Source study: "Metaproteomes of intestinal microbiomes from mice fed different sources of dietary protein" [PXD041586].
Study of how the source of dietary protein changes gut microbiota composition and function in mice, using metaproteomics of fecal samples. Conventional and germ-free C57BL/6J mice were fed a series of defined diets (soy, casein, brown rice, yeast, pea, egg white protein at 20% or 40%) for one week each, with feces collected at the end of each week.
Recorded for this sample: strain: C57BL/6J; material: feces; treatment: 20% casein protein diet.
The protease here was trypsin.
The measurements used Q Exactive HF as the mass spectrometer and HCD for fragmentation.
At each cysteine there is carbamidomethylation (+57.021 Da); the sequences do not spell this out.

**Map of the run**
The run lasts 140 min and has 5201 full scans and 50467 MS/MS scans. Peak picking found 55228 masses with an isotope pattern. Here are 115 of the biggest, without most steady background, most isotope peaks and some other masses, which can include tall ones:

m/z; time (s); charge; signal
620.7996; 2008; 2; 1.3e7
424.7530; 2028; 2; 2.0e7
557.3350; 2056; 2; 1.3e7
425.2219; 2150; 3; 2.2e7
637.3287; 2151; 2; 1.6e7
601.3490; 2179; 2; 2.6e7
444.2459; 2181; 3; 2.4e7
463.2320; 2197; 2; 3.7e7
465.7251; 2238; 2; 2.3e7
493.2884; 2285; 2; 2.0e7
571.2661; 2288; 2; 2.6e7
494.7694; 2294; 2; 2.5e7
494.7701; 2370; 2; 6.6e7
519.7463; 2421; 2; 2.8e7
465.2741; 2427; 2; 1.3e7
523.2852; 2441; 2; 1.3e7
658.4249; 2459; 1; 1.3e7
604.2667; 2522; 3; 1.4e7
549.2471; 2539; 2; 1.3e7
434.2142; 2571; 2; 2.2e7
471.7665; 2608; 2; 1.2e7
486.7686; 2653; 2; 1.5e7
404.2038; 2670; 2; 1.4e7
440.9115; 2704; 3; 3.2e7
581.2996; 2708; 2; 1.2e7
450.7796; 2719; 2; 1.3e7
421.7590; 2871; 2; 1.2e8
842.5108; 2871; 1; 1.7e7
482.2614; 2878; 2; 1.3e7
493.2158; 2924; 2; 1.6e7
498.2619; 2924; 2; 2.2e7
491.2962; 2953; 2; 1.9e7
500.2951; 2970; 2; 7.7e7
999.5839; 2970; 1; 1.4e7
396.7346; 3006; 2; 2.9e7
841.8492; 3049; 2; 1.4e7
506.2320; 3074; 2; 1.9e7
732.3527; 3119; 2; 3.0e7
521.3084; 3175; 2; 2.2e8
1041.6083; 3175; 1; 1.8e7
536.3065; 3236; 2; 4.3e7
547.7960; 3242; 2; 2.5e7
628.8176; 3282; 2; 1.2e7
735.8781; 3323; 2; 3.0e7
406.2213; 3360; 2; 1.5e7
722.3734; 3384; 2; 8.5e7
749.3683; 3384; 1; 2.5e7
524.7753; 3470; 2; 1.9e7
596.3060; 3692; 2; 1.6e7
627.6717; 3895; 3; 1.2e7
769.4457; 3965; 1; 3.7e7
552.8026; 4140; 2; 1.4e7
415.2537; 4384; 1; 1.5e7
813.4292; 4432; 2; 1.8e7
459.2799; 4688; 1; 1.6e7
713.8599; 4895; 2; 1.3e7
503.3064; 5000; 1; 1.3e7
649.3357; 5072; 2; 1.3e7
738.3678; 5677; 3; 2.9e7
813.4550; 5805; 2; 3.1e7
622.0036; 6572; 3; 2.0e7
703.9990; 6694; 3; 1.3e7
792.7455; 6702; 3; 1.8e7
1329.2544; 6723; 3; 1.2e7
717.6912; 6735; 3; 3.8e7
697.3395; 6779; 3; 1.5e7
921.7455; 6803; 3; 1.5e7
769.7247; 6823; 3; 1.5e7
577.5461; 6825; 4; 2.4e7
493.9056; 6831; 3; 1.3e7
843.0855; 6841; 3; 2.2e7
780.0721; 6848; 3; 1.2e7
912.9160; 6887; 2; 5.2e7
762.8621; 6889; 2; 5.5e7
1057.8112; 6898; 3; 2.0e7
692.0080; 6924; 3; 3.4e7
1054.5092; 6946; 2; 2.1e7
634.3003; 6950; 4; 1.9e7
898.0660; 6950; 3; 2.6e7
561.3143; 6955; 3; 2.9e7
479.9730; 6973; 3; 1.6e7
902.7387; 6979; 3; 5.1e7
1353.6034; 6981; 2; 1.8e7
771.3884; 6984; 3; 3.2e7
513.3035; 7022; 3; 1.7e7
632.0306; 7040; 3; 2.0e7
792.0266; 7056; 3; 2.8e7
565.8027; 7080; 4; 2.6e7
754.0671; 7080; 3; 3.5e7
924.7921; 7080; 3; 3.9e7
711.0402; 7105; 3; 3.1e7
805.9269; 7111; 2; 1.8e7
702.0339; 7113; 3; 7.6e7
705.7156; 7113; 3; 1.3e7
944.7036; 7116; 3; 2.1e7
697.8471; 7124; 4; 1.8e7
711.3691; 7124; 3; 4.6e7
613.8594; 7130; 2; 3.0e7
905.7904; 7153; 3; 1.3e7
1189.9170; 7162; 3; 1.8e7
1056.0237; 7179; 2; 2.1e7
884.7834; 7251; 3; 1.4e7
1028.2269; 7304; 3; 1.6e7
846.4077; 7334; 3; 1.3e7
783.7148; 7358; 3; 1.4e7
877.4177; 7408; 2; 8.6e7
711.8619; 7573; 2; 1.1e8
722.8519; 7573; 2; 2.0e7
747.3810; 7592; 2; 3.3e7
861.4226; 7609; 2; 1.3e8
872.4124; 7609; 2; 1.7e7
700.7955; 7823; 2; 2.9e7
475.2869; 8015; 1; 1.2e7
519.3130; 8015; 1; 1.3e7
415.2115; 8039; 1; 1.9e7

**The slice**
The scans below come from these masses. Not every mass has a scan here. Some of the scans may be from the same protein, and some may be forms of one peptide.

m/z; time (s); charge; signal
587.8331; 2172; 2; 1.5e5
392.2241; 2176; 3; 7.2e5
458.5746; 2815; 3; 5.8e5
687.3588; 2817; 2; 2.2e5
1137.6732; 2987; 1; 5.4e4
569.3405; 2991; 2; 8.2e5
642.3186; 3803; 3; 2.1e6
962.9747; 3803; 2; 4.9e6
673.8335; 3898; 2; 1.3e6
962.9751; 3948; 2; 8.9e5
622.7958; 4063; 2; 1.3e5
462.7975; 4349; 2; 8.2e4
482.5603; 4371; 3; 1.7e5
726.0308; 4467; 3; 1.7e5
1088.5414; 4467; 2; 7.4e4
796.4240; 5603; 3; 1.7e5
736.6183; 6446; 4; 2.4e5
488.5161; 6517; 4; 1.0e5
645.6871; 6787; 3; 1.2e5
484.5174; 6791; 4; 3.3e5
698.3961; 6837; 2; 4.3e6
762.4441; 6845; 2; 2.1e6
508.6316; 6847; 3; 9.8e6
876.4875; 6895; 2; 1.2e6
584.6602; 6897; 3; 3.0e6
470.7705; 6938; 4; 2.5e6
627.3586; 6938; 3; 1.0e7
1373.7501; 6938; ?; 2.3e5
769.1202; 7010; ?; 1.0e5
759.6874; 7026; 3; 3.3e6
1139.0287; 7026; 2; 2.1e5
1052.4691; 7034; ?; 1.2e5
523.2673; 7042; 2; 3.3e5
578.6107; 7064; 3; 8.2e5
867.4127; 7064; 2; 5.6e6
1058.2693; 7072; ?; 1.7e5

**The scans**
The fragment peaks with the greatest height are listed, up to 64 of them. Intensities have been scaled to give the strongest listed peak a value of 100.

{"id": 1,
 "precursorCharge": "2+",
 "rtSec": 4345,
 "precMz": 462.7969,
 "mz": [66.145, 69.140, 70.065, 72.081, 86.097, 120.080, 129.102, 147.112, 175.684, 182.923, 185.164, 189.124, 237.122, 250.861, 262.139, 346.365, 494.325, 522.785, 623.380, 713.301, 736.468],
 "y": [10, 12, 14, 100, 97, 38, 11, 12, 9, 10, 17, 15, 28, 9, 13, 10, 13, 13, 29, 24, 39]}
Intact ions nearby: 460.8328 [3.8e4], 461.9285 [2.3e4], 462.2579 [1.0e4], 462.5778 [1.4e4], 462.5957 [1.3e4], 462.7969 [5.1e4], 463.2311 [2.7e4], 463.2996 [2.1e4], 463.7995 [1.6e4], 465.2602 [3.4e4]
Peptide candidates:
1. KNPLGLIVA (confidence 0.45)
Protein: Sucrase-isomaltase, intestinal (Mgam, A0A571BF69, Mus musculus), if the peptide is right
Peak labels: 189.124 (y2 +VA), 623.380 (b6), 736.468 (b7 +I), 70.065 (immonium P), 72.081 (immonium V), 86.097 (immonium L/I)

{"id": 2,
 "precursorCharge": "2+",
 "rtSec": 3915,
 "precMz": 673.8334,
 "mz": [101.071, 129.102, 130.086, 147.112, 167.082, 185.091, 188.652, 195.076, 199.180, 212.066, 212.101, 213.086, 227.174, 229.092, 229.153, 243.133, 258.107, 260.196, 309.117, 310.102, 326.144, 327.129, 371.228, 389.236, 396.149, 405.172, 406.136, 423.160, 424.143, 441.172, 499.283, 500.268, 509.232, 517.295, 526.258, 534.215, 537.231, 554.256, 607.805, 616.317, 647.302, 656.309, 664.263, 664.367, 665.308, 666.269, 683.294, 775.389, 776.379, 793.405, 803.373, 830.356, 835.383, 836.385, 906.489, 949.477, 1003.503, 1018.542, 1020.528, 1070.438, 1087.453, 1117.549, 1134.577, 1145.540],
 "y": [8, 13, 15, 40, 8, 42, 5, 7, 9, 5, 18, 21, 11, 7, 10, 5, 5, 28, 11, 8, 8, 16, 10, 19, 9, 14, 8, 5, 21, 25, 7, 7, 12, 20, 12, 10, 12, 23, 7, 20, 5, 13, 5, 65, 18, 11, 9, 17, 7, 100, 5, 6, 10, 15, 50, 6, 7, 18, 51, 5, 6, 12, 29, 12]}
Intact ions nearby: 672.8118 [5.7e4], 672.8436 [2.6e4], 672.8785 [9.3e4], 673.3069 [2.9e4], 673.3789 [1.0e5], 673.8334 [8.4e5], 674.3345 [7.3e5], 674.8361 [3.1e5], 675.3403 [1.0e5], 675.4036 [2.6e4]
Peptide candidates:
1. DPNNLEFQEIK (confidence 0.99)
Protein: Sucrase-isomaltase, intestinal (Mgam, A0A571BF69, Mus musculus)
Peak labels: 147.112 (y1 +K), 260.196 (y2 +I), 389.236 (y3 +E), 517.295 (y4 +Q), 664.367 (y5 +F), 793.405 (y6 +E), 906.489 (y7 +L), 1020.528 (y8 +N), 1134.577 (y9 +N), 616.317 (y10++ +P), 213.086 (b2 +DP), 327.129 (b3 +N), 441.172 (b4 +N), 554.256 (b5 +L), 683.294 (b6 +E), 830.356 (b7 +F), 1087.453 (b9 +QE), 129.102 (y1-H2O), 130.086 (y1-NH3), 371.228 (y3-H2O), 499.283 (y4-H2O), 500.268 (y4-NH3), 775.389 (y6-H2O), 776.379 (y6-NH3), 1003.503 (y8-NH3), 1117.549 (y9-NH3), 607.805 (y10-NH3++), 195.076 (b2-H2O), 309.117 (b3-H2O), 310.102 (b3-NH3), 423.160 (b4-H2O), 424.143 (b4-NH3), 537.231 (b5-NH3), 666.269 (b6-NH3), 1070.438 (b9-NH3), 185.091 (a2), 526.258 (a5), 665.308 (parent-NH3++), 212.101 (int. PN), 229.092 (int. NN), 243.133 (int. LE), 258.107 (int. QE), 326.144 (int. PNN), 405.172 (int. EFQ), 534.215 (int. EFQE), 101.071 (immonium Q)

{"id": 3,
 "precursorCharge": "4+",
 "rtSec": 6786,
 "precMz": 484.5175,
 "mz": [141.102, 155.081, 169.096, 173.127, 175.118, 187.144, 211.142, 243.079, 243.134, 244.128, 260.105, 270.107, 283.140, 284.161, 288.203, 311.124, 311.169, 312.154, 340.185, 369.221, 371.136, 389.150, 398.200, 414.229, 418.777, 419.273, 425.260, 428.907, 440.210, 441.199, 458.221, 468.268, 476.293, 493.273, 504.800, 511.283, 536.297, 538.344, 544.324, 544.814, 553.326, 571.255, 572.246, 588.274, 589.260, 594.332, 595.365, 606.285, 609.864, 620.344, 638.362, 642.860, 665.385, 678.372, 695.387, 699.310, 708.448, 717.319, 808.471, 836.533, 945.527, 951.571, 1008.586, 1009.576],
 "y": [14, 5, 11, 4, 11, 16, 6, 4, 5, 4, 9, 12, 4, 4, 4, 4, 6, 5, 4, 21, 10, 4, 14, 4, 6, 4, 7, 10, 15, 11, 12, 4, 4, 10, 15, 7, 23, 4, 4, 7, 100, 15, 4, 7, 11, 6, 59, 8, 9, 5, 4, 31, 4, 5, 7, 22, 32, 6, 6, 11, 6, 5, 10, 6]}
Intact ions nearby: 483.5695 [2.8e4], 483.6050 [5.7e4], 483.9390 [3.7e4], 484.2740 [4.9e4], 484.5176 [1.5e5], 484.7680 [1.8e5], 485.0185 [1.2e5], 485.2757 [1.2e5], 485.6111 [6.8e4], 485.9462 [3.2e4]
Peptide candidates:
1. QSIEMQLPGDKIGLHLR (confidence 0.99)
Protein: Sucrase-isomaltase, intestinal (Mgam, A0A571BF69, Mus musculus)
Peak labels: 175.118 (y1 +R), 288.203 (y2 +L), 425.260 (y3 +H), 538.344 (y4 +L), 595.365 (y5 +G), 708.448 (y6 +I), 836.533 (y7 +K), 418.777 (y7++), 951.571 (y8 +D), 476.293 (y8++), 1008.586 (y9 +G), 504.800 (y9++), 553.326 (y10++ +P), 369.221 (y10+++), 609.864 (y11++ +L), 493.273 (y13+++ +MQ), 536.297 (y14+++ +E), 458.221 (b4), 589.260 (b5 +M), 717.319 (b6 +Q), 544.324 (y10-H2O++), 544.814 (y10-NH3++), 665.385 (y12-NH3++), 311.169 (b3-H2O), 312.154 (b3-NH3), 440.210 (b4-H2O), 441.199 (b4-NH3), 571.255 (b5-H2O), 572.246 (b5-NH3), 699.310 (b6-H2O), 155.081 (int. PG), 211.142 (int. LP), 243.134 (int. IE), 244.128 (int. DK), 260.105 (int. MQ), 270.107 (int. PGD), 371.136 (int. EMQ-H2O), 389.150 (int. EMQ), 398.200 (int. PGDK), 511.283 (int. PGDKI)

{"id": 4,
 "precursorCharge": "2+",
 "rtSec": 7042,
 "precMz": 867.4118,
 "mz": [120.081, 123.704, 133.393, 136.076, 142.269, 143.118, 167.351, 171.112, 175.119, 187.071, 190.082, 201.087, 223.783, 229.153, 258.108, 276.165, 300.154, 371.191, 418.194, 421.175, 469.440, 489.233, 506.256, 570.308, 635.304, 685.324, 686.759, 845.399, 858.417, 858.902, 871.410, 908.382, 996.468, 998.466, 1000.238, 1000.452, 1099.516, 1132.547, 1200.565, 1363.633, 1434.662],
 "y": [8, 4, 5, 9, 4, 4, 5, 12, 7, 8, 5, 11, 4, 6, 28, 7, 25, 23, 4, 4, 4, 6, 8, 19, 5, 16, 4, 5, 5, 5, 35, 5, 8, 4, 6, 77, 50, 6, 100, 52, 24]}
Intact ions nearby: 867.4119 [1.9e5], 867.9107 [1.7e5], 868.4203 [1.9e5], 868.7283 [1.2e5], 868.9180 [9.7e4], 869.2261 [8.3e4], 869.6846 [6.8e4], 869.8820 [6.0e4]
Peptide candidates:
1. LGEAYTVEWDFFTR (confidence 0.99)
Protein: Sucrase-isomaltase, intestinal (Mgam, A0A571BF69, Mus musculus)
Peak labels: 175.119 (y1 +R), 276.165 (y2 +T), 570.308 (y4 +FF), 685.324 (y5 +D), 871.410 (y6 +W), 1000.452 (y7 +E), 1099.516 (y8 +V), 1200.565 (y9 +T), 1363.633 (y10 +Y), 1434.662 (y11 +A), 171.112 (b2 +LG), 300.154 (b3 +E), 371.191 (b4 +A), 635.304 (b6 +YT), 845.399 (b8-H2O), 143.118 (a2), 858.902 (parent-NH3++), 187.071 (int. GE), 201.087 (int. EA), 258.108 (int. GEA), 120.081 (immonium F), 136.076 (immonium Y)

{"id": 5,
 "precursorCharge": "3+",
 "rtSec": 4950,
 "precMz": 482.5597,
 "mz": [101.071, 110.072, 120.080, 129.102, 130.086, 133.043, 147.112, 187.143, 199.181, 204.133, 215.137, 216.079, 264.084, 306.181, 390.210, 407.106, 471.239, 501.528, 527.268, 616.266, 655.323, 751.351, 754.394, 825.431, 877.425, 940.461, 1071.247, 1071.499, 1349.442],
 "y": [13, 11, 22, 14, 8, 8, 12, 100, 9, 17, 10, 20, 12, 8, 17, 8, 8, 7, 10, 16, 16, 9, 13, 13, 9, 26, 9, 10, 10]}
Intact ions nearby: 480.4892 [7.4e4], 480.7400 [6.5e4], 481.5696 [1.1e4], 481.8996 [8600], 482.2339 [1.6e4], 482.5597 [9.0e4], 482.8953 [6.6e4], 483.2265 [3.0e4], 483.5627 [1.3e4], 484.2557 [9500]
Peptide candidates:
1. TLCMDAVQHWGK (confidence 0.99)
Protein: Sucrase-isomaltase, intestinal (Mgam, A0A571BF69, Mus musculus)
Peak labels: 147.112 (y1 +K), 204.133 (y2 +G), 390.210 (y3 +W), 527.268 (y4 +H), 655.323 (y5 +Q), 754.394 (y6 +V), 825.431 (y7 +A), 940.461 (y8 +D), 1071.499 (y9 +M), 616.266 (y10++ +C), 215.137 (b2 +TL), 129.102 (y1-H2O), 130.086 (y1-NH3), 187.143 (a2), 407.106 (int. CMD), 101.071 (immonium Q), 110.072 (immonium H), 133.043 (immonium C(cam))

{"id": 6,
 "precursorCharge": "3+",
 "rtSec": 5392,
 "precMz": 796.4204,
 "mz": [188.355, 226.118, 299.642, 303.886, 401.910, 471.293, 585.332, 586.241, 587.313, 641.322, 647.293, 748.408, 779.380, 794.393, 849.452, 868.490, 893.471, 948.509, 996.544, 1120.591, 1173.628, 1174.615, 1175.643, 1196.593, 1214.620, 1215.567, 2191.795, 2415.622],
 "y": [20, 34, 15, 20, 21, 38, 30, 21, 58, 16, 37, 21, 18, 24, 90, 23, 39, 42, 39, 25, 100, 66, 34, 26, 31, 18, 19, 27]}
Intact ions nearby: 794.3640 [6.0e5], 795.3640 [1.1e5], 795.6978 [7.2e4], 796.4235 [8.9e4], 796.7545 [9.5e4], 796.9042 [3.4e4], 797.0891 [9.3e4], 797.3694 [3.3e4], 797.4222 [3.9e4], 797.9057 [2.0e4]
Peptide candidates:
1. VKQN[Deamidated]GNLLQMSPQVTYNPNLK (confidence 0.70)
2. VKQNGN[Deamidated]LLQMSPQVTYNPNLK (confidence 0.15)
Too few site-determining ions to place the modification firmly.
Protein: Sucrase-isomaltase, intestinal (Mgam, A0A571BF69, Mus musculus)
Peak labels (first sequence): 471.293 (y4), 585.332 (y5 +N), 748.408 (y6 +Y), 849.452 (y7 +T), 948.509 (y8 +V), 1173.628 (y10 +PQ), 587.313 (y10++), 868.490 (b8), 996.544 (b9 +Q), 1214.620 (b11 +MS), 1196.593 (b11-H2O), 226.118 (int. PQ)

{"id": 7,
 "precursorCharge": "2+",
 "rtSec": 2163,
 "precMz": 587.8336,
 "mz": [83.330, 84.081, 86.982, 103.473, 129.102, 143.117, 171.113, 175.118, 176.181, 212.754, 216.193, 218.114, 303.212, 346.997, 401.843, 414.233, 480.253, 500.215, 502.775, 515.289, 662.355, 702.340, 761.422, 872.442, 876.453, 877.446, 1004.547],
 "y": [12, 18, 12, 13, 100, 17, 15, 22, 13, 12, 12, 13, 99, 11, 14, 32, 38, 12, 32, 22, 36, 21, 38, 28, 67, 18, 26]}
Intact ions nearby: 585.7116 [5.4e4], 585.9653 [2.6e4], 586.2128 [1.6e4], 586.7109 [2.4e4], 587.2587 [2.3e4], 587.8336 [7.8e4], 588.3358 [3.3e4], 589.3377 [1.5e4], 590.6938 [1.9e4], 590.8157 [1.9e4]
Peptide candidates:
1. AVKDVFPDKR (confidence 0.99)
Protein: Sucrase-isomaltase, intestinal (Mgam, A0A571BF69, Mus musculus)
Peak labels: 175.118 (y1 +R), 303.212 (y2 +K), 515.289 (y4 +PD), 662.355 (y5 +F), 761.422 (y6 +V), 876.453 (y7 +D), 1004.547 (y8 +K), 502.775 (y8++), 171.113 (b2 +AV), 414.233 (b4 +KD), 872.442 (b8), 143.117 (a2), 84.081 (immonium K-NH3)

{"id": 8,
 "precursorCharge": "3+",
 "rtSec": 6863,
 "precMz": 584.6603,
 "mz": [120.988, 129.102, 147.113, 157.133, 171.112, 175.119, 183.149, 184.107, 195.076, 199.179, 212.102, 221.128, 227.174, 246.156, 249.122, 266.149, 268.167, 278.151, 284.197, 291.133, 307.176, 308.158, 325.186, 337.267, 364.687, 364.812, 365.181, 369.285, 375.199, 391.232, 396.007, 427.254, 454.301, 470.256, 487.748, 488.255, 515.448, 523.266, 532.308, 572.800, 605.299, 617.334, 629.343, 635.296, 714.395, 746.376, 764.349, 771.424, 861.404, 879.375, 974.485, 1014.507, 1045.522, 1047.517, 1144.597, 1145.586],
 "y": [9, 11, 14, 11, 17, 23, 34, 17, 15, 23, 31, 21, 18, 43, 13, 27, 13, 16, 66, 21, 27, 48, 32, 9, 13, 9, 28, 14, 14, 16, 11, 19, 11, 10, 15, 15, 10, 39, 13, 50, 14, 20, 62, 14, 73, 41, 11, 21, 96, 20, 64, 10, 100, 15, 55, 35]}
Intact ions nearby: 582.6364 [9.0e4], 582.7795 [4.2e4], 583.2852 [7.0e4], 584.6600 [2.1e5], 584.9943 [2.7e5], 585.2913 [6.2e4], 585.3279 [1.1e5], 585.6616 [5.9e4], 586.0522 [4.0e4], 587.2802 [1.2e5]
Peptide candidates:
1. NPLGLIVALDENKEAR (confidence 0.99)
Protein: Sucrase-isomaltase, intestinal (Mgam, A0A571BF69, Mus musculus)
Peak labels: 175.119 (y1 +R), 246.156 (y2 +A), 375.199 (y3 +E), 617.334 (y5 +NK), 746.376 (y6 +E), 861.404 (y7 +D), 974.485 (y8 +L), 487.748 (y8++), 1045.522 (y9 +A), 523.266 (y9++), 1144.597 (y10 +V), 572.800 (y10++), 629.343 (y11++ +I), 714.395 (y13++ +GL), 212.102 (b2 +NP), 325.186 (b3 +L), 364.687 (y6-H2O++), 195.076 (b2-NH3), 307.176 (b3-H2O), 308.158 (b3-NH3), 365.181 (b4-NH3), 184.107 (a2), 171.112 (int. LG), 199.179 (int. LI-CO), 227.174 (int. LI), 268.167 (int. PLG), 284.197 (int. LGL)

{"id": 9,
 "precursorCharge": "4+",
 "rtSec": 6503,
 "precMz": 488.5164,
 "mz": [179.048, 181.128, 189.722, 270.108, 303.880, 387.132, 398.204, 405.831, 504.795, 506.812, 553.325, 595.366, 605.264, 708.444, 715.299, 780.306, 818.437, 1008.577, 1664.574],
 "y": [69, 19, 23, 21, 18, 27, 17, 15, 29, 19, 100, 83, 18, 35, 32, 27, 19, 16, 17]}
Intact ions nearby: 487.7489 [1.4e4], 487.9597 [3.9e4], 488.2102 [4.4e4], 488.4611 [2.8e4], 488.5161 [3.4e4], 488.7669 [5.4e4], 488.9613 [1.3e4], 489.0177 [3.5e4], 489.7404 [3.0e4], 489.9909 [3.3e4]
Against scan 3, the neutral mass is about 16.00 Da heavier. Shared peaks include scan 3's y5, y6, y9, y9++ and y10++. Moved by the same mass: that scan's b5 to 605.264.
Peptide candidates:
1. QSIEM[Oxidation]QLPGDKIGLHLR (confidence 0.90)
Protein: Sucrase-isomaltase, intestinal (Mgam, A0A571BF69, Mus musculus)
Peak labels: 595.366 (y5), 708.444 (y6 +I), 1008.577 (y9 +GDK), 504.795 (y9++), 553.325 (y10++ +P), 605.264 (b5), 715.299 (b6-H2O), 270.108 (int. PGD)

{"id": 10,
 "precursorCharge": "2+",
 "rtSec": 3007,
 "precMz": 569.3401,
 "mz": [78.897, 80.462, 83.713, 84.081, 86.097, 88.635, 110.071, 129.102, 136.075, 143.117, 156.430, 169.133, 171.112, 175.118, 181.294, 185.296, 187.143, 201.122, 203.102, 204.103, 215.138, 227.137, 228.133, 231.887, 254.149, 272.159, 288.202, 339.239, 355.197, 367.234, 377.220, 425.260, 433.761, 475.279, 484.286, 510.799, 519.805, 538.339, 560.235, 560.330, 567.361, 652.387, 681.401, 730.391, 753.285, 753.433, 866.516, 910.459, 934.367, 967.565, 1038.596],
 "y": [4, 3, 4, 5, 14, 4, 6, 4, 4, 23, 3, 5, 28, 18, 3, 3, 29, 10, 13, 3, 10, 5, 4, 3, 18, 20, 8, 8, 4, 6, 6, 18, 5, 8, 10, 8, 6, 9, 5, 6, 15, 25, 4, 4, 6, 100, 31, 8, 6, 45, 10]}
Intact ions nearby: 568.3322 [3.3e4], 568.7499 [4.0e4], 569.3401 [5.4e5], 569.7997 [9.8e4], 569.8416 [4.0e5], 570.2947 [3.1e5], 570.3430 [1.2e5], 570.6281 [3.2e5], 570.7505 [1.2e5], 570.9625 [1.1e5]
Peptide candidates:
1. VATITNIHLR (confidence 0.99)
Protein: Sucrase-isomaltase, intestinal (Mgam, A0A571BF69, Mus musculus)
Peak labels: 175.118 (y1 +R), 288.202 (y2 +L), 425.260 (y3 +H), 538.339 (y4 +I), 652.387 (y5 +N), 753.433 (y6 +T), 377.220 (y6++), 866.516 (y7 +I), 433.761 (y7++), 967.565 (y8 +T), 484.286 (y8++), 1038.596 (y9 +A), 519.805 (y9++), 171.112 (b2 +VA), 272.159 (b3 +T), 475.279 (y8-H2O++), 510.799 (y9-H2O++), 254.149 (b3-H2O), 367.234 (b4-H2O), 143.117 (a2), 560.330 (parent-H2O++), 187.143 (int. TI-CO), 215.138 (int. TI), 228.133 (int. NI), 86.097 (immonium L/I), 110.071 (immonium H)

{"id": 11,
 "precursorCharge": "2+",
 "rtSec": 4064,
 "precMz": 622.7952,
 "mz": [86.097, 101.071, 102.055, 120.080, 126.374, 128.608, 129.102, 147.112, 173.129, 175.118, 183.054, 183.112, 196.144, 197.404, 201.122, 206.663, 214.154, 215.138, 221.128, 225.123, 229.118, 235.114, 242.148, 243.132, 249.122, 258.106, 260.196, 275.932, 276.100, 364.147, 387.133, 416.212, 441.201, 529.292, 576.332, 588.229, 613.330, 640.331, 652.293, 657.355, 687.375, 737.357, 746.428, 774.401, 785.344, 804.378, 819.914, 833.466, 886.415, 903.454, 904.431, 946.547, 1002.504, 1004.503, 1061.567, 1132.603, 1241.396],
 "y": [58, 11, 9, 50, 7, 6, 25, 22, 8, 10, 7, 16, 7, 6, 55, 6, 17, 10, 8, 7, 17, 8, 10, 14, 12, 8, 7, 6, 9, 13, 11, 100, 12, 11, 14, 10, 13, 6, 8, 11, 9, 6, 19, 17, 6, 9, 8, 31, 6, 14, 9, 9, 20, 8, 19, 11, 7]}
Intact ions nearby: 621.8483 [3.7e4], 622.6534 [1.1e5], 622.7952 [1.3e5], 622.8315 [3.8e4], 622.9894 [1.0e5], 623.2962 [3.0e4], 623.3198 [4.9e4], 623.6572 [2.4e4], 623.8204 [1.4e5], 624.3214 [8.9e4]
Peptide candidates:
1. [Gln->pyro-Glu]-QSIEM[Oxidation]QLPGDK (confidence 0.98)
Protein: Sucrase-isomaltase, intestinal (Mgam, A0A571BF69, Mus musculus)
Peak labels: 147.112 (y1 +K), 416.212 (y4 +PGD), 529.292 (y5 +L), 657.355 (y6 +Q), 804.378 (y7 +M[Oxidation]), 441.201 (b4), 588.229 (b5 +M[Oxidation]), 129.102 (y1-H2O), 640.331 (y6-NH3), 652.293 (b6-CH4SO), 86.097 (immonium L/I), 101.071 (immonium Q), 102.055 (immonium E)

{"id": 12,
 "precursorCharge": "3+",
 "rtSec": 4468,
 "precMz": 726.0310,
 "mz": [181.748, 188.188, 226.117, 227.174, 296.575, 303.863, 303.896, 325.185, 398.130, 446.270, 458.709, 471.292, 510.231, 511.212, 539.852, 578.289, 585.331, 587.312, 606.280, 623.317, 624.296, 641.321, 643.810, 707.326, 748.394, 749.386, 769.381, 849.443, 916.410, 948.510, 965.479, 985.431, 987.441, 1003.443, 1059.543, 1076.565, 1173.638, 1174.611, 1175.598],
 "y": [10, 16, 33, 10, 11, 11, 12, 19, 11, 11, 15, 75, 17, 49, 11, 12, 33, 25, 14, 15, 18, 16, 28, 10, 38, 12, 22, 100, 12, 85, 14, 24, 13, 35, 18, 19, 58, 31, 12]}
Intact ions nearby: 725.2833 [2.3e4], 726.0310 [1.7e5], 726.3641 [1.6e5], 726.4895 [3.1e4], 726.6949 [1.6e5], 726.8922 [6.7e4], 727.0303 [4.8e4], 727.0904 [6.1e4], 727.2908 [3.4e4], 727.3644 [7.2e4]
Peptide candidates:
1. QN[Deamidated]GNLLQM[Oxidation]SPQVTYNPNLK (confidence 0.90)
2. QNGN[Deamidated]LLQM[Oxidation]SPQVTYNPNLK (confidence 0.10)
Too few site-determining ions to place the modification firmly.
Protein: Sucrase-isomaltase, intestinal (Mgam, A0A571BF69, Mus musculus)
Peak labels (first sequence): 471.292 (y4), 585.331 (y5 +N), 748.394 (y6 +Y), 849.443 (y7 +T), 948.510 (y8 +V), 1076.565 (y9 +Q), 587.312 (y10++ +P), 641.321 (b6), 769.381 (b7 +Q), 916.410 (b8 +M[Oxidation]), 1003.443 (b9 +S), 1059.543 (y9-NH3), 398.130 (b4-NH3), 510.231 (b5-H2O), 511.212 (b5-NH3), 623.317 (b6-H2O), 624.296 (b6-NH3), 985.431 (b9-H2O), 226.117 (int. PQ), 227.174 (int. LL), 325.185 (int. PQV)

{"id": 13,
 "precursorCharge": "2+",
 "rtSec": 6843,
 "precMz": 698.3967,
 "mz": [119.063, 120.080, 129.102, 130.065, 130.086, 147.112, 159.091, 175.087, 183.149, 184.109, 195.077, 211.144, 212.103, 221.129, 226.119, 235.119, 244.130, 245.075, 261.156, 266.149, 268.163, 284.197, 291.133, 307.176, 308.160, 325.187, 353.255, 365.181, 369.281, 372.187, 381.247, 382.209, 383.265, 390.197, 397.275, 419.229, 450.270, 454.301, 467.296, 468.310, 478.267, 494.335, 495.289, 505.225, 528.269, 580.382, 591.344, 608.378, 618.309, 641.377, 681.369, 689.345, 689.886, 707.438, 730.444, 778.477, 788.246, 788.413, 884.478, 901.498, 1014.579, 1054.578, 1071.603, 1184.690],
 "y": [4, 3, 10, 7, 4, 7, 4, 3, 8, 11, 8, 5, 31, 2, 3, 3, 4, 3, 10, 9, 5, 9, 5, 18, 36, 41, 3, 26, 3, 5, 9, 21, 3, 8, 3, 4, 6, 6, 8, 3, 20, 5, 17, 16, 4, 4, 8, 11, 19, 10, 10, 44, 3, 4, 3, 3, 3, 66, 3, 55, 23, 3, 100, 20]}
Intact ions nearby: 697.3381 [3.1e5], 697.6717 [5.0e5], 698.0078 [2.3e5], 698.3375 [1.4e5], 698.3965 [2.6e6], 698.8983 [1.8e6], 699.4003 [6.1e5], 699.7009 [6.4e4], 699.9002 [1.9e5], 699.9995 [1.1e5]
Relative to scan 8, the neutral mass is about 356.18 Da lighter. Recurring here: scan 8's b2 and b3. Moved by the same mass: that scan's y5 to 261.156 (y2 here), y6 to 390.197 (y3 here), y7 to 505.225 (y4 here), y8 to 618.309 (y5 here), y9 to 689.345 (y6 here).
Peptide candidates:
1. NPLGLIVALDENK (confidence 0.99)
Protein: Sucrase-isomaltase, intestinal (Mgam, A0A571BF69, Mus musculus)
Peak labels: 147.112 (y1 +K), 261.156 (y2 +N), 390.197 (y3 +E), 505.225 (y4 +D), 618.309 (y5 +L), 689.345 (y6 +A), 788.413 (y7 +V), 901.498 (y8 +I), 1014.579 (y9 +L), 1071.603 (y10 +G), 1184.690 (y11 +L), 641.377 (y12++ +P), 212.103 (b2 +NP), 325.187 (b3 +L), 382.209 (b4 +G), 495.289 (b5 +L), 608.378 (b6 +I), 707.438 (b7 +V), 778.477 (b8 +A), 129.102 (y1-H2O), 130.086 (y1-NH3), 244.130 (y2-NH3), 372.187 (y3-H2O), 884.478 (y8-NH3), 1054.578 (y10-NH3), 195.077 (b2-NH3), 307.176 (b3-H2O), 308.160 (b3-NH3), 365.181 (b4-NH3), 478.267 (b5-NH3), 591.344 (b6-NH3), 184.109 (a2), 467.296 (a5), 580.382 (a6), 689.886 (parent-NH3++), 183.149 (int. PL-CO), 211.144 (int. PL), 245.075 (int. DE), 268.163 (int. PLG), 284.197 (int. LGL), 381.247 (int. PLGL), 383.265 (int. GLIV), 494.335 (int. PLGLI)

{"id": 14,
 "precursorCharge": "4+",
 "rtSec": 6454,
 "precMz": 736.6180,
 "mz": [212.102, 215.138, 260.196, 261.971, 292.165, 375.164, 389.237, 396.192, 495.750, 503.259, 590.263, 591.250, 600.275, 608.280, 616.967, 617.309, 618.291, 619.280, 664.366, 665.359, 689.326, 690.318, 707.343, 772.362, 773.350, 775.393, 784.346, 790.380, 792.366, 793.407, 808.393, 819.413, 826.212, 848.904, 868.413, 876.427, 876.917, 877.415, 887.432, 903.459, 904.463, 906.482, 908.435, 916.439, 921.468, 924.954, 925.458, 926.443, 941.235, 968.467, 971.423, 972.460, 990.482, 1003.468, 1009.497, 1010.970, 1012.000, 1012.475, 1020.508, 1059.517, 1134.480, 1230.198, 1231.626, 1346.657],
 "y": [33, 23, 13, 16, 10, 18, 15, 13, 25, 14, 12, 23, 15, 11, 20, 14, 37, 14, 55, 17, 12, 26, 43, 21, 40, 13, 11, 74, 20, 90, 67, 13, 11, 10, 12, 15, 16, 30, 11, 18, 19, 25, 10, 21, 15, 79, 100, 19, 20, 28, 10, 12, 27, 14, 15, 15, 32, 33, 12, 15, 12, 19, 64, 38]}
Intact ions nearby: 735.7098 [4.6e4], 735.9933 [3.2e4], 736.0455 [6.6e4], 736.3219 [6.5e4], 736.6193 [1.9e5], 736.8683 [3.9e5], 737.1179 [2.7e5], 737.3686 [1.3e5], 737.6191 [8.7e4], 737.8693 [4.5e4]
Relative to scan 2, this peptide measures about 1596.79 Da heavier. The peaks in common include scan 2's y2, y3, y5, y6 and y7.
Peptide candidates:
1. QNHLDVTISSPNYKDPNNLEFQEIK (confidence 0.99)
Protein: Sucrase-isomaltase, intestinal (Mgam, A0A571BF69, Mus musculus)
Peak labels: 260.196 (y2 +IK), 389.237 (y3 +E), 664.366 (y5 +FQ), 793.407 (y6 +E), 906.482 (y7 +L), 1231.626 (y10 +PNN), 1346.657 (y11 +D), 819.413 (y13++ +YK), 876.427 (y14++ +N), 924.954 (y15++ +P), 616.967 (y15+++), 968.467 (y16++ +S), 1012.000 (y17++ +S), 608.280 (b5), 707.343 (b6 +V), 808.393 (b7 +T), 921.468 (b8 +I), 775.393 (y6-H2O), 916.439 (y15-NH3++), 1003.468 (y17-NH3++), 1059.517 (y18-H2O++), 590.263 (b5-H2O), 591.250 (b5-NH3), 689.326 (b6-H2O), 690.318 (b6-NH3), 790.380 (b7-H2O), 396.192 (b7-NH3++), 903.459 (b8-H2O), 904.463 (b8-NH3), 990.482 (b9-H2O), 495.750 (b9-H2O++), 1010.970 (b18-NH3++), 212.102 (int. PN), 215.138 (int. TI), 292.165 (int. YK), 375.164 (int. PNY), 503.259 (int. PNYK), 925.458 (y15++ 13C)

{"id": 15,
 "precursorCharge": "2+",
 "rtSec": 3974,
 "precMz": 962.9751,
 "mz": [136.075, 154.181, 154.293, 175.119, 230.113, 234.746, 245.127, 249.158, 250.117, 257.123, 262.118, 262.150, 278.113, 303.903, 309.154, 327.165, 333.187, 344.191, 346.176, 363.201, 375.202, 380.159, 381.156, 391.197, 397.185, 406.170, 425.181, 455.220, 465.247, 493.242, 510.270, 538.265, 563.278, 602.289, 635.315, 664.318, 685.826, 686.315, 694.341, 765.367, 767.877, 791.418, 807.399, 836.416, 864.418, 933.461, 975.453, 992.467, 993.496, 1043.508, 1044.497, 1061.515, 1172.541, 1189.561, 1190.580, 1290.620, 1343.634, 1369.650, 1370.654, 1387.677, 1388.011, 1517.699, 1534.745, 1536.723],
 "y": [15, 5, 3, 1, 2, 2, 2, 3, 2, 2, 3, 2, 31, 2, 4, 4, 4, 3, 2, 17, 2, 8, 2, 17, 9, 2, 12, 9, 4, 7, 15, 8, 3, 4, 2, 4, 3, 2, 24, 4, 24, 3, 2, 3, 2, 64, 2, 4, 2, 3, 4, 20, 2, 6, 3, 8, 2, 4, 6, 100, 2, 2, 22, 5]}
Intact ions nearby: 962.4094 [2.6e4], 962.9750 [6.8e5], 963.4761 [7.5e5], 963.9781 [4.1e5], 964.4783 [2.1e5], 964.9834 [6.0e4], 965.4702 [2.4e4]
Peptide candidates:
1. GGYIFPTQQPATTTEASR (confidence 0.99)
Protein: Sucrase-isomaltase, intestinal (Mgam, A0A571BF69, Mus musculus)
Peak labels: 175.119 (y1 +R), 262.150 (y2 +S), 333.187 (y3 +A), 563.278 (y5 +TE), 664.318 (y6 +T), 765.367 (y7 +T), 836.416 (y8 +A), 933.461 (y9 +P), 1061.515 (y10 +Q), 1189.561 (y11 +Q), 1290.620 (y12 +T), 1387.677 (y13 +P), 694.341 (y13++), 1534.745 (y14 +F), 767.877 (y14++), 278.113 (b3 +GGY), 391.197 (b4 +I), 538.265 (b5 +F), 635.315 (b6 +P), 864.418 (b8 +TQ), 992.467 (b9 +Q), 245.127 (y2-NH3), 1043.508 (y10-H2O), 1044.497 (y10-NH3), 1172.541 (y11-NH3), 1369.650 (y13-H2O), 1370.654 (y13-NH3), 685.826 (y13-NH3++), 1517.699 (y14-NH3), 975.453 (b9-NH3), 250.117 (a3), 363.201 (a4), 510.270 (a5), 230.113 (int. TQ), 257.123 (int. QQ), 309.154 (int. PTQ-H2O), 327.165 (int. PTQ), 346.176 (int. FPT), 455.220 (int. PTQQ), 136.075 (immonium Y)

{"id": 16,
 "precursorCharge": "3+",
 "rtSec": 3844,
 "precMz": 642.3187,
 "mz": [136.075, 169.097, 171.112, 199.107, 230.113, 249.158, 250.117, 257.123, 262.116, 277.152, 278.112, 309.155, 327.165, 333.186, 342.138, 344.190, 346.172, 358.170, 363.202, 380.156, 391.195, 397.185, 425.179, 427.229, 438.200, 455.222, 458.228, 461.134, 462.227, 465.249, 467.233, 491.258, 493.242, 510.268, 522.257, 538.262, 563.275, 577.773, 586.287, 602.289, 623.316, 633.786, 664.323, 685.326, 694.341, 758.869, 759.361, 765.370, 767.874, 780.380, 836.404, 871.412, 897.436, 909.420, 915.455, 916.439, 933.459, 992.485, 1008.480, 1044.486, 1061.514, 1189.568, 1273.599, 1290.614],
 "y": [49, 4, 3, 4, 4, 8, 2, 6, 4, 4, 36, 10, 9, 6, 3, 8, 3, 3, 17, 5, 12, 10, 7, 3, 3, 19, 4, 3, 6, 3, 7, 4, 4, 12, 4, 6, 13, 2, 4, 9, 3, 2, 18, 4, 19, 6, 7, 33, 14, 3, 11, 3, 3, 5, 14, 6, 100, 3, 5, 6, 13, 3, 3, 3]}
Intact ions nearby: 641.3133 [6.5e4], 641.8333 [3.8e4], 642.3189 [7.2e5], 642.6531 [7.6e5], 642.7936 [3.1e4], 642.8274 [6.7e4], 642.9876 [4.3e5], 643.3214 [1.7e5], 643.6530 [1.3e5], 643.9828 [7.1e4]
The same neutral mass as scan 15, at another charge, but 2 min earlier. The peaks in common include that scan's y7, y8, y9, y10, y11, y12, y13++ and y14++.
Peptide candidates:
1. GGYIFPTQQPATTTEASR (confidence 0.99)
Protein: Sucrase-isomaltase, intestinal (Mgam, A0A571BF69, Mus musculus)
Peak labels: 333.186 (y3 +ASR), 462.227 (y4 +E), 563.275 (y5 +T), 664.323 (y6 +T), 765.370 (y7 +T), 836.404 (y8 +A), 933.459 (y9 +P), 467.233 (y9++), 1061.514 (y10 +Q), 1189.568 (y11 +Q), 1290.614 (y12 +T), 694.341 (y13++ +P), 767.874 (y14++ +F), 278.112 (b3 +GGY), 391.195 (b4 +I), 538.262 (b5 +F), 992.485 (b9), 915.455 (y9-H2O), 916.439 (y9-NH3), 458.228 (y9-H2O++), 1044.486 (y10-NH3), 522.257 (y10-H2O++), 586.287 (y11-H2O++), 1273.599 (y12-NH3), 758.869 (y14-H2O++), 759.361 (y14-NH3++), 897.436 (y16-NH3++), 250.117 (a3), 363.202 (a4), 510.268 (a5), 169.097 (int. PA), 171.112 (int. PT-CO), 199.107 (int. PT), 230.113 (int. TQ), 249.158 (int. YI-CO), 257.123 (int. QQ), 277.152 (int. YI), 309.155 (int. PTQ-H2O), 327.165 (int. PTQ), 346.172 (int. FPT), 358.170 (int. TQQ), 455.222 (int. PTQQ), 623.316 (int. PTQQPA), 136.075 (immonium Y)

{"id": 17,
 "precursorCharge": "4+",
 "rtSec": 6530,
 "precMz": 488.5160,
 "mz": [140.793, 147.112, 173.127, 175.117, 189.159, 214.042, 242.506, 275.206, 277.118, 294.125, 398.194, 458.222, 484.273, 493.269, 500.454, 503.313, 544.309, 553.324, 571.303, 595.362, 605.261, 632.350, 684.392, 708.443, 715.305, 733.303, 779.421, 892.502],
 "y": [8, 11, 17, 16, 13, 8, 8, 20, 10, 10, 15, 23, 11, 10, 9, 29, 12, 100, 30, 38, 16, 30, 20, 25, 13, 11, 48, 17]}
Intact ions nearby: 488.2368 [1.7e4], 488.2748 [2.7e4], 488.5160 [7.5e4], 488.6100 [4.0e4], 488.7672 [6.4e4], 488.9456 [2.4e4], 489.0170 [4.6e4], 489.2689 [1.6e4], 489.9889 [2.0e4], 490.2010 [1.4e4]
Same precursor as scan 9 and at about the same time. The peaks in common include that scan's b5, y5, y6 and y10++.
Peptide candidates:
1. QSIEM[Oxidation]QLPGDKIGLHLR (confidence 0.90)
Protein: Sucrase-isomaltase, intestinal (Mgam, A0A571BF69, Mus musculus)
Peak labels: 175.117 (y1 +R), 595.362 (y5), 708.443 (y6 +I), 553.324 (y10++), 458.222 (b4), 605.261 (b5 +M[Oxidation]), 733.303 (b6 +Q), 544.309 (y10-H2O++), 715.305 (b6-H2O)

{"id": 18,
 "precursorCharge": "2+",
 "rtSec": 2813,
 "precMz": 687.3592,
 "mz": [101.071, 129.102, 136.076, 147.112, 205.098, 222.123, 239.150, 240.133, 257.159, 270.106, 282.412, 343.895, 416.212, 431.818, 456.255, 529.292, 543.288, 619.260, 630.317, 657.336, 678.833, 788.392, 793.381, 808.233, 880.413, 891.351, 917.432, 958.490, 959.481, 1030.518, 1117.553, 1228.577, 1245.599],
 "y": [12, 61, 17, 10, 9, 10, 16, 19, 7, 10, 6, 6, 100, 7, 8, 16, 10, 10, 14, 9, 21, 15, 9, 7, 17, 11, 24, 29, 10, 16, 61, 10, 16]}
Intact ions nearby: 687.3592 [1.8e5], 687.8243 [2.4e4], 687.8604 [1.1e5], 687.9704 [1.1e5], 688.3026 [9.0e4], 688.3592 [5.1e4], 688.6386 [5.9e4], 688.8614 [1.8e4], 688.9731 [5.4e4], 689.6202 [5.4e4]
Relative to scan 11, this peptide measures about 129.13 Da heavier. The peaks in common include that scan's y1, y4 and y5.
Peptide candidates:
1. KQSIEMQLPGDK (confidence 0.99)
Protein: Sucrase-isomaltase, intestinal (Mgam, A0A571BF69, Mus musculus)
Peak labels: 147.112 (y1 +K), 416.212 (y4 +PGD), 529.292 (y5 +L), 788.392 (y7 +MQ), 917.432 (y8 +E), 1030.518 (y9 +I), 1117.553 (y10 +S), 1245.599 (y11 +Q), 257.159 (b2 +KQ), 958.490 (b8), 129.102 (y1-H2O), 1228.577 (y11-NH3), 239.150 (b2-H2O), 240.133 (b2-NH3), 678.833 (parent-NH3++), 270.106 (int. PGD), 101.071 (immonium Q)
Looks chimeric with: SGCVRDDTYQSYSSPSPR [z=3] - 456.255 (y4), 543.288 (y5), 630.317 (y6), 793.381 (y7), 880.413 (y8), 891.351 (b8)

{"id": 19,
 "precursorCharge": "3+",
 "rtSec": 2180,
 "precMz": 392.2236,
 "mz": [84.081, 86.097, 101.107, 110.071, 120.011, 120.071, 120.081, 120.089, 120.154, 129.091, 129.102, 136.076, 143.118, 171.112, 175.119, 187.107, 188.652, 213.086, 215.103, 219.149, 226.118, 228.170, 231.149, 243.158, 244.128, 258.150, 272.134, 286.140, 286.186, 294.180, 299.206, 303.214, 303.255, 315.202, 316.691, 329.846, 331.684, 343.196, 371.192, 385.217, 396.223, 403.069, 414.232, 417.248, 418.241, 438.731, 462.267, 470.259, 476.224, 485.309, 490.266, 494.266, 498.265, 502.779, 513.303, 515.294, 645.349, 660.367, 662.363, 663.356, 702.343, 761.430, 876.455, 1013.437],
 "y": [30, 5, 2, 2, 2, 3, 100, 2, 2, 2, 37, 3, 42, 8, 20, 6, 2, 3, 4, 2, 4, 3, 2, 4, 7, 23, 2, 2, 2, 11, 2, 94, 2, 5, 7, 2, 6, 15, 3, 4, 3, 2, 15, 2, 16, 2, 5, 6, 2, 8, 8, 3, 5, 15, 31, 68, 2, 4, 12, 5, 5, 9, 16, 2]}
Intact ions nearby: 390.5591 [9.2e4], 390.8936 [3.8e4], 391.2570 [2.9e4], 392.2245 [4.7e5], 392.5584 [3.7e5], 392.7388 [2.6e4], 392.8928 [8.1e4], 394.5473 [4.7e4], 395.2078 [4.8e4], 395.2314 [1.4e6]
Same neutral mass as scan 7, at another charge and at about the same time. Recurring here: scan 7's b4, y1, y2, y4, y5, y6, y7 and y8++.
Peptide candidates:
1. AVKDVFPDKR (confidence 0.99)
Protein: Sucrase-isomaltase, intestinal (Mgam, A0A571BF69, Mus musculus)
Peak labels: 175.119 (y1 +R), 303.214 (y2 +K), 418.241 (y3 +D), 515.294 (y4 +P), 258.150 (y4++), 662.363 (y5 +F), 331.684 (y5++), 761.430 (y6 +V), 876.455 (y7 +D), 438.731 (y7++), 502.779 (y8++ +K), 171.112 (b2 +AV), 299.206 (b3 +K), 414.232 (b4 +D), 513.303 (b5 +V), 660.367 (b6 +F), 286.186 (y2-NH3), 498.265 (y4-NH3), 494.266 (y8-NH3++), 396.223 (b4-H2O), 143.118 (a2), 485.309 (a5), 187.107 (int. DV-CO), 213.086 (int. PD), 215.103 (int. DV), 228.170 (int. VK), 244.128 (int. KD), 343.196 (int. VKD), 490.266 (int. KDVF), 84.081 (immonium K-NH3), 101.107 (immonium K), 120.081 (immonium F)

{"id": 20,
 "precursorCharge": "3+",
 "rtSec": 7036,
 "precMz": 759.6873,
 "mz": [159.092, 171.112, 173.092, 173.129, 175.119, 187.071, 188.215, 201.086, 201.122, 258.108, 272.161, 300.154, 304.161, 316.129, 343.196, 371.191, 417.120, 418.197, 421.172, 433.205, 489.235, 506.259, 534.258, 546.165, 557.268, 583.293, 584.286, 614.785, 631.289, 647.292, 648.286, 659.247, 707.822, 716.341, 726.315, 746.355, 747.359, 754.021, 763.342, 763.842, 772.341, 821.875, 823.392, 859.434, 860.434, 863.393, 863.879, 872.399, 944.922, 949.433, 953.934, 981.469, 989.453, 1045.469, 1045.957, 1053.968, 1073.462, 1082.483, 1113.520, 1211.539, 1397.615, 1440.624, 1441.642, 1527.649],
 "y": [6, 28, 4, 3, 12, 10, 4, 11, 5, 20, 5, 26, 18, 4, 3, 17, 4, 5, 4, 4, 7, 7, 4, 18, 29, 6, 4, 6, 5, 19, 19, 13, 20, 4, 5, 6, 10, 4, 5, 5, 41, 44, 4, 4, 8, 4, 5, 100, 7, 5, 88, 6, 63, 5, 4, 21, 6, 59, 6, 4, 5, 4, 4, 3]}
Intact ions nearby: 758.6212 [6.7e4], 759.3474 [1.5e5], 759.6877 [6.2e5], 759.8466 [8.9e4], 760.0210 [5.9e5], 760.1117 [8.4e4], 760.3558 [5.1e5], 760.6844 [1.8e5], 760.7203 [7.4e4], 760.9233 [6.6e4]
Relative to scan 4, this peptide measures about 543.23 Da heavier. Recurring here: that scan's b2, b3, b4 and y1. Moved by the same mass: scan 4's y4 to 1113.520 (y8 here).
Peptide candidates:
1. LGEAYTVEWDFFTREEER (confidence 0.99)
Protein: Sucrase-isomaltase, intestinal (Mgam, A0A571BF69, Mus musculus)
Peak labels: 175.119 (y1 +R), 304.161 (y2 +E), 433.205 (y3 +E), 1113.520 (y8), 557.268 (y8++), 614.785 (y9++ +D), 707.822 (y10++ +W), 772.341 (y11++ +E), 821.875 (y12++ +V), 872.399 (y13++ +T), 953.934 (y14++ +Y), 989.453 (y15++ +A), 1053.968 (y16++ +E), 1082.483 (y17++ +G), 171.112 (b2 +LG), 300.154 (b3 +E), 371.191 (b4 +A), 534.258 (b5 +Y), 949.433 (y7-NH3), 1211.539 (y9-NH3), 1397.615 (y10-NH3), 763.342 (y11-H2O++), 863.393 (y13-H2O++), 863.879 (y13-NH3++), 944.922 (y14-H2O++), 1045.469 (y16-NH3++), 272.161 (a3), 343.196 (a4), 506.259 (a5), 173.092 (int. EA-CO), 173.129 (int. TV-CO), 187.071 (int. GE), 201.086 (int. EA), 201.122 (int. TV), 258.108 (int. GEA), 316.129 (int. EW), 421.172 (int. GEAY), 159.092 (immonium W), 763.842 (y11-H2O++ 13C)

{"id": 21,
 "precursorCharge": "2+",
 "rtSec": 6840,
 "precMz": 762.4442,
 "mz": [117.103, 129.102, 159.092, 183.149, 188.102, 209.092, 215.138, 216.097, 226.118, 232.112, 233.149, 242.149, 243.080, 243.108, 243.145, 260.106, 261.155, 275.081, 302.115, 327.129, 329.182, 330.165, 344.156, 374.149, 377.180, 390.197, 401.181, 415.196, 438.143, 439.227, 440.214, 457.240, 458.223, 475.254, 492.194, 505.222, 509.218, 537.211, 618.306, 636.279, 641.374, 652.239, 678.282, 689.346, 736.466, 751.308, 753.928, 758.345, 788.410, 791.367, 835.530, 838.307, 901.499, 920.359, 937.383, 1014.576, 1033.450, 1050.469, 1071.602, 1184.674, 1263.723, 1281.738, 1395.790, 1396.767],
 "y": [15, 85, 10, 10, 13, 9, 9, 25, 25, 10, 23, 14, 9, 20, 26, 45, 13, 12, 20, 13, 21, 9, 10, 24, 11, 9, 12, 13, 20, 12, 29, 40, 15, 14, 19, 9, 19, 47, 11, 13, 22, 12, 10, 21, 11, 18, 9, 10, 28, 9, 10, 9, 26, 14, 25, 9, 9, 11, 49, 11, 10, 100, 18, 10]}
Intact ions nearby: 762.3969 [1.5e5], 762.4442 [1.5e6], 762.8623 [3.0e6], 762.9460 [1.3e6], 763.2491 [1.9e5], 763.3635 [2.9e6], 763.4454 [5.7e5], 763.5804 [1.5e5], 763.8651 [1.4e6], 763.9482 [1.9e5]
Relative to scan 13, this peptide measures about 128.10 Da heavier. The peaks in common include scan 13's y5, y6, y7, y8, y9, y10, y11 and y12++. Shifted by that mass: that scan's b6 to 736.466 (b7 here), b7 to 835.530 (b8 here).
Peptide candidates:
1. KNPLGLIVALDENK (confidence 0.99)
Protein: Sucrase-isomaltase, intestinal (Mgam, A0A571BF69, Mus musculus)
Peak labels: 261.155 (y2 +NK), 390.197 (y3 +E), 505.222 (y4 +D), 618.306 (y5 +L), 689.346 (y6 +A), 788.410 (y7 +V), 901.499 (y8 +I), 1014.576 (y9 +L), 1071.602 (y10 +G), 1184.674 (y11 +L), 1281.738 (y12 +P), 641.374 (y12++), 1395.790 (y13 +N), 243.145 (b2 +KN), 736.466 (b7), 835.530 (b8 +V), 1263.723 (b12), 129.102 (y1-H2O), 226.118 (b2-NH3), 753.928 (parent-NH3++)

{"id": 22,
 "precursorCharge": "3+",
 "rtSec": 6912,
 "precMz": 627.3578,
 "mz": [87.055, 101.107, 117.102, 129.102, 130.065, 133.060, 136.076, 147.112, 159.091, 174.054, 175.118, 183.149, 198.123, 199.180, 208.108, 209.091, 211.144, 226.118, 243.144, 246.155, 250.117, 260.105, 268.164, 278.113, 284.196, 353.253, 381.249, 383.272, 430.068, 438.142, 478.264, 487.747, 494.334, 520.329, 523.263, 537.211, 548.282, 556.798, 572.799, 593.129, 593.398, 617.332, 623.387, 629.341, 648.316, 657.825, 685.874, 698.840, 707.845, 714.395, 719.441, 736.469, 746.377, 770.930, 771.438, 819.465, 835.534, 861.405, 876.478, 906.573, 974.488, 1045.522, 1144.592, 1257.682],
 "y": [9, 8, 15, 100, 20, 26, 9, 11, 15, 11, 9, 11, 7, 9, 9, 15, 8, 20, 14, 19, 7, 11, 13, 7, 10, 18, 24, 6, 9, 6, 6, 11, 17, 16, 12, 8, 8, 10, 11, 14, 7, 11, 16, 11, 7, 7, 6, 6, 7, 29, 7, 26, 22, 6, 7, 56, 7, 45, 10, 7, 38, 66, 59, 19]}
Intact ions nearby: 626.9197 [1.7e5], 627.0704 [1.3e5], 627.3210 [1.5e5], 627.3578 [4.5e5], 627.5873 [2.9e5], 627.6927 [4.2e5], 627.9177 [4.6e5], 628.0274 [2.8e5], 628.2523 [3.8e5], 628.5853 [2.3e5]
Compared with scan 8, the neutral mass is about 128.09 Da heavier. Shared peaks include that scan's y8, y8++, y9, y9++, y10, y10++, y11++ and y13++.
Peptide candidates:
1. KNPLGLIVALDENKEAR (confidence 0.99)
Protein: Sucrase-isomaltase, intestinal (Mgam, A0A571BF69, Mus musculus)
Peak labels: 175.118 (y1 +R), 246.155 (y2 +A), 617.332 (y5 +NKE), 746.377 (y6 +E), 861.405 (y7 +D), 974.488 (y8 +L), 487.747 (y8++), 1045.522 (y9 +A), 523.263 (y9++), 1144.592 (y10 +V), 572.799 (y10++), 1257.682 (y11 +I), 629.341 (y11++), 685.874 (y12++ +L), 714.395 (y13++ +G), 770.930 (y14++ +L), 819.465 (y15++ +P), 876.478 (y16++ +N), 243.144 (b2 +KN), 623.387 (b6), 736.469 (b7 +I), 835.534 (b8 +V), 906.573 (b9 +A), 226.118 (b2-NH3), 719.441 (b7-NH3), 101.107 (a1), 183.149 (int. PL-CO), 211.144 (int. PL), 268.164 (int. PLG), 284.196 (int. LGL), 381.249 (int. PLGL), 494.334 (int. PLGLI), 593.398 (int. PLGLIV), 87.055 (immonium N), 771.438 (y14++ 13C)

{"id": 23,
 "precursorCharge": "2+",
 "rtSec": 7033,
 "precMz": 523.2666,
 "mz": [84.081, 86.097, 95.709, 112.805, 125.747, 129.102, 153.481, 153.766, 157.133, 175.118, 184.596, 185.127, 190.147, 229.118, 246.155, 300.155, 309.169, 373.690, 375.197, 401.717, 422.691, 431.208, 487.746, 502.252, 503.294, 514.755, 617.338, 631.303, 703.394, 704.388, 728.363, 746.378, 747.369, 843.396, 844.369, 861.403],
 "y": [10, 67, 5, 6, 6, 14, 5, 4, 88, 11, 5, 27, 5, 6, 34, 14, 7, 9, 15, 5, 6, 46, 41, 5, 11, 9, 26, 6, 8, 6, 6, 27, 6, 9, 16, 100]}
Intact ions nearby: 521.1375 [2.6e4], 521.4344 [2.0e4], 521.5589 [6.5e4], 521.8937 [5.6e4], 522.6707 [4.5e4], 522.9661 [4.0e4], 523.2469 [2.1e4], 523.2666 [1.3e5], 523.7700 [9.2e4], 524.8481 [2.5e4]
Against scan 8, this peptide measures about 706.44 Da lighter. Recurring here: scan 8's y1, y2, y3, y5, y6, y7 and y8++.
Peptide candidates:
1. ALDENKEAR (confidence 0.99)
Protein: Sucrase-isomaltase, intestinal (Mgam, A0A571BF69, Mus musculus)
Peak labels: 175.118 (y1 +R), 246.155 (y2 +A), 375.197 (y3 +E), 503.294 (y4 +K), 617.338 (y5 +N), 309.169 (y5++), 746.378 (y6 +E), 373.690 (y6++), 861.403 (y7 +D), 431.208 (y7++), 487.746 (y8++ +L), 185.127 (b2 +AL), 300.155 (b3 +D), 728.363 (y6-H2O), 843.396 (y7-H2O), 844.369 (y7-NH3), 422.691 (y7-NH3++), 157.133 (a2), 514.755 (parent-NH3++), 229.118 (int. LD), 84.081 (immonium K-NH3), 86.097 (immonium L/I)

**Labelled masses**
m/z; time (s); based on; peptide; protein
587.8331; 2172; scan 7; AVKDVFPDKR; Mgam
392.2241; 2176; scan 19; AVKDVFPDKR; Mgam
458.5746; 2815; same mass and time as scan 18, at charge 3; KQSIEMQLPGDK; Mgam
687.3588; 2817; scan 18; KQSIEMQLPGDK; Mgam
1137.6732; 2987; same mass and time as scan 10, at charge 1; VATITNIHLR; Mgam
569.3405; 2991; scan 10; VATITNIHLR; Mgam
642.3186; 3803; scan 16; GGYIFPTQQPATTTEASR; Mgam
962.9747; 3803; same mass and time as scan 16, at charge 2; GGYIFPTQQPATTTEASR; Mgam
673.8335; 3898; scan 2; DPNNLEFQEIK; Mgam
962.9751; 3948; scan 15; GGYIFPTQQPATTTEASR; Mgam
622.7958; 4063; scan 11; [Gln->pyro-Glu]-QSIEM[Oxidation]QLPGDK; Mgam
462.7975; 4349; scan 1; KNPLGLIVA (only a guess); Mgam, if the peptide is right
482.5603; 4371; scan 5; TLCMDAVQHWGK; Mgam
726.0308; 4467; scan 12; QN[Deamidated]GNLLQM[Oxidation]SPQVTYNPNLK (site uncertain); Mgam
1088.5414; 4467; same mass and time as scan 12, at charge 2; QN[Deamidated]GNLLQM[Oxidation]SPQVTYNPNLK (site uncertain); Mgam
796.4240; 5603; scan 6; VKQN[Deamidated]GNLLQMSPQVTYNPNLK (site uncertain); Mgam
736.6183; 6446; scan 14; QNHLDVTISSPNYKDPNNLEFQEIK; Mgam
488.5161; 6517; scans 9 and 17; QSIEM[Oxidation]QLPGDKIGLHLR; Mgam
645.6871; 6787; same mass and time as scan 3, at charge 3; QSIEMQLPGDKIGLHLR; Mgam
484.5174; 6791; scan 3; QSIEMQLPGDKIGLHLR; Mgam
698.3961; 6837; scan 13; NPLGLIVALDENK; Mgam
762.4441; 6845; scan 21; KNPLGLIVALDENK; Mgam
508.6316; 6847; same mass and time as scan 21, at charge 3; KNPLGLIVALDENK; Mgam
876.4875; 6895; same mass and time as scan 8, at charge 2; NPLGLIVALDENKEAR; Mgam
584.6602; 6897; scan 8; NPLGLIVALDENKEAR; Mgam
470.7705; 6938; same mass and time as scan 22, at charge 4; KNPLGLIVALDENKEAR; Mgam
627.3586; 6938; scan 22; KNPLGLIVALDENKEAR; Mgam
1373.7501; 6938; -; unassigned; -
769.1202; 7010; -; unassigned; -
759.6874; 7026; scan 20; LGEAYTVEWDFFTREEER; Mgam
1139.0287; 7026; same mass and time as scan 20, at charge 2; LGEAYTVEWDFFTREEER; Mgam
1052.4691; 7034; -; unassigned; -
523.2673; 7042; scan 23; ALDENKEAR; Mgam
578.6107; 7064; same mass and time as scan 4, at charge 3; LGEAYTVEWDFFTR; Mgam
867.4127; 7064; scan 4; LGEAYTVEWDFFTR; Mgam
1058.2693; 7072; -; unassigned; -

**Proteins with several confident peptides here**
- Scans 2, 3, 4, 5, 6, 7, 8, 9, 10, 11, 12, 13, 14, 15, 16, 17, 18, 19, 20, 21, 22 and 23: 18 peptides of Sucrase-isomaltase, intestinal (Mgam, A0A571BF69, Mus musculus). These scans cover residues 541-552, 571-580, 773-825, 853-877 and 889-937 of its 3616 residues. Scan 1 may belong here too.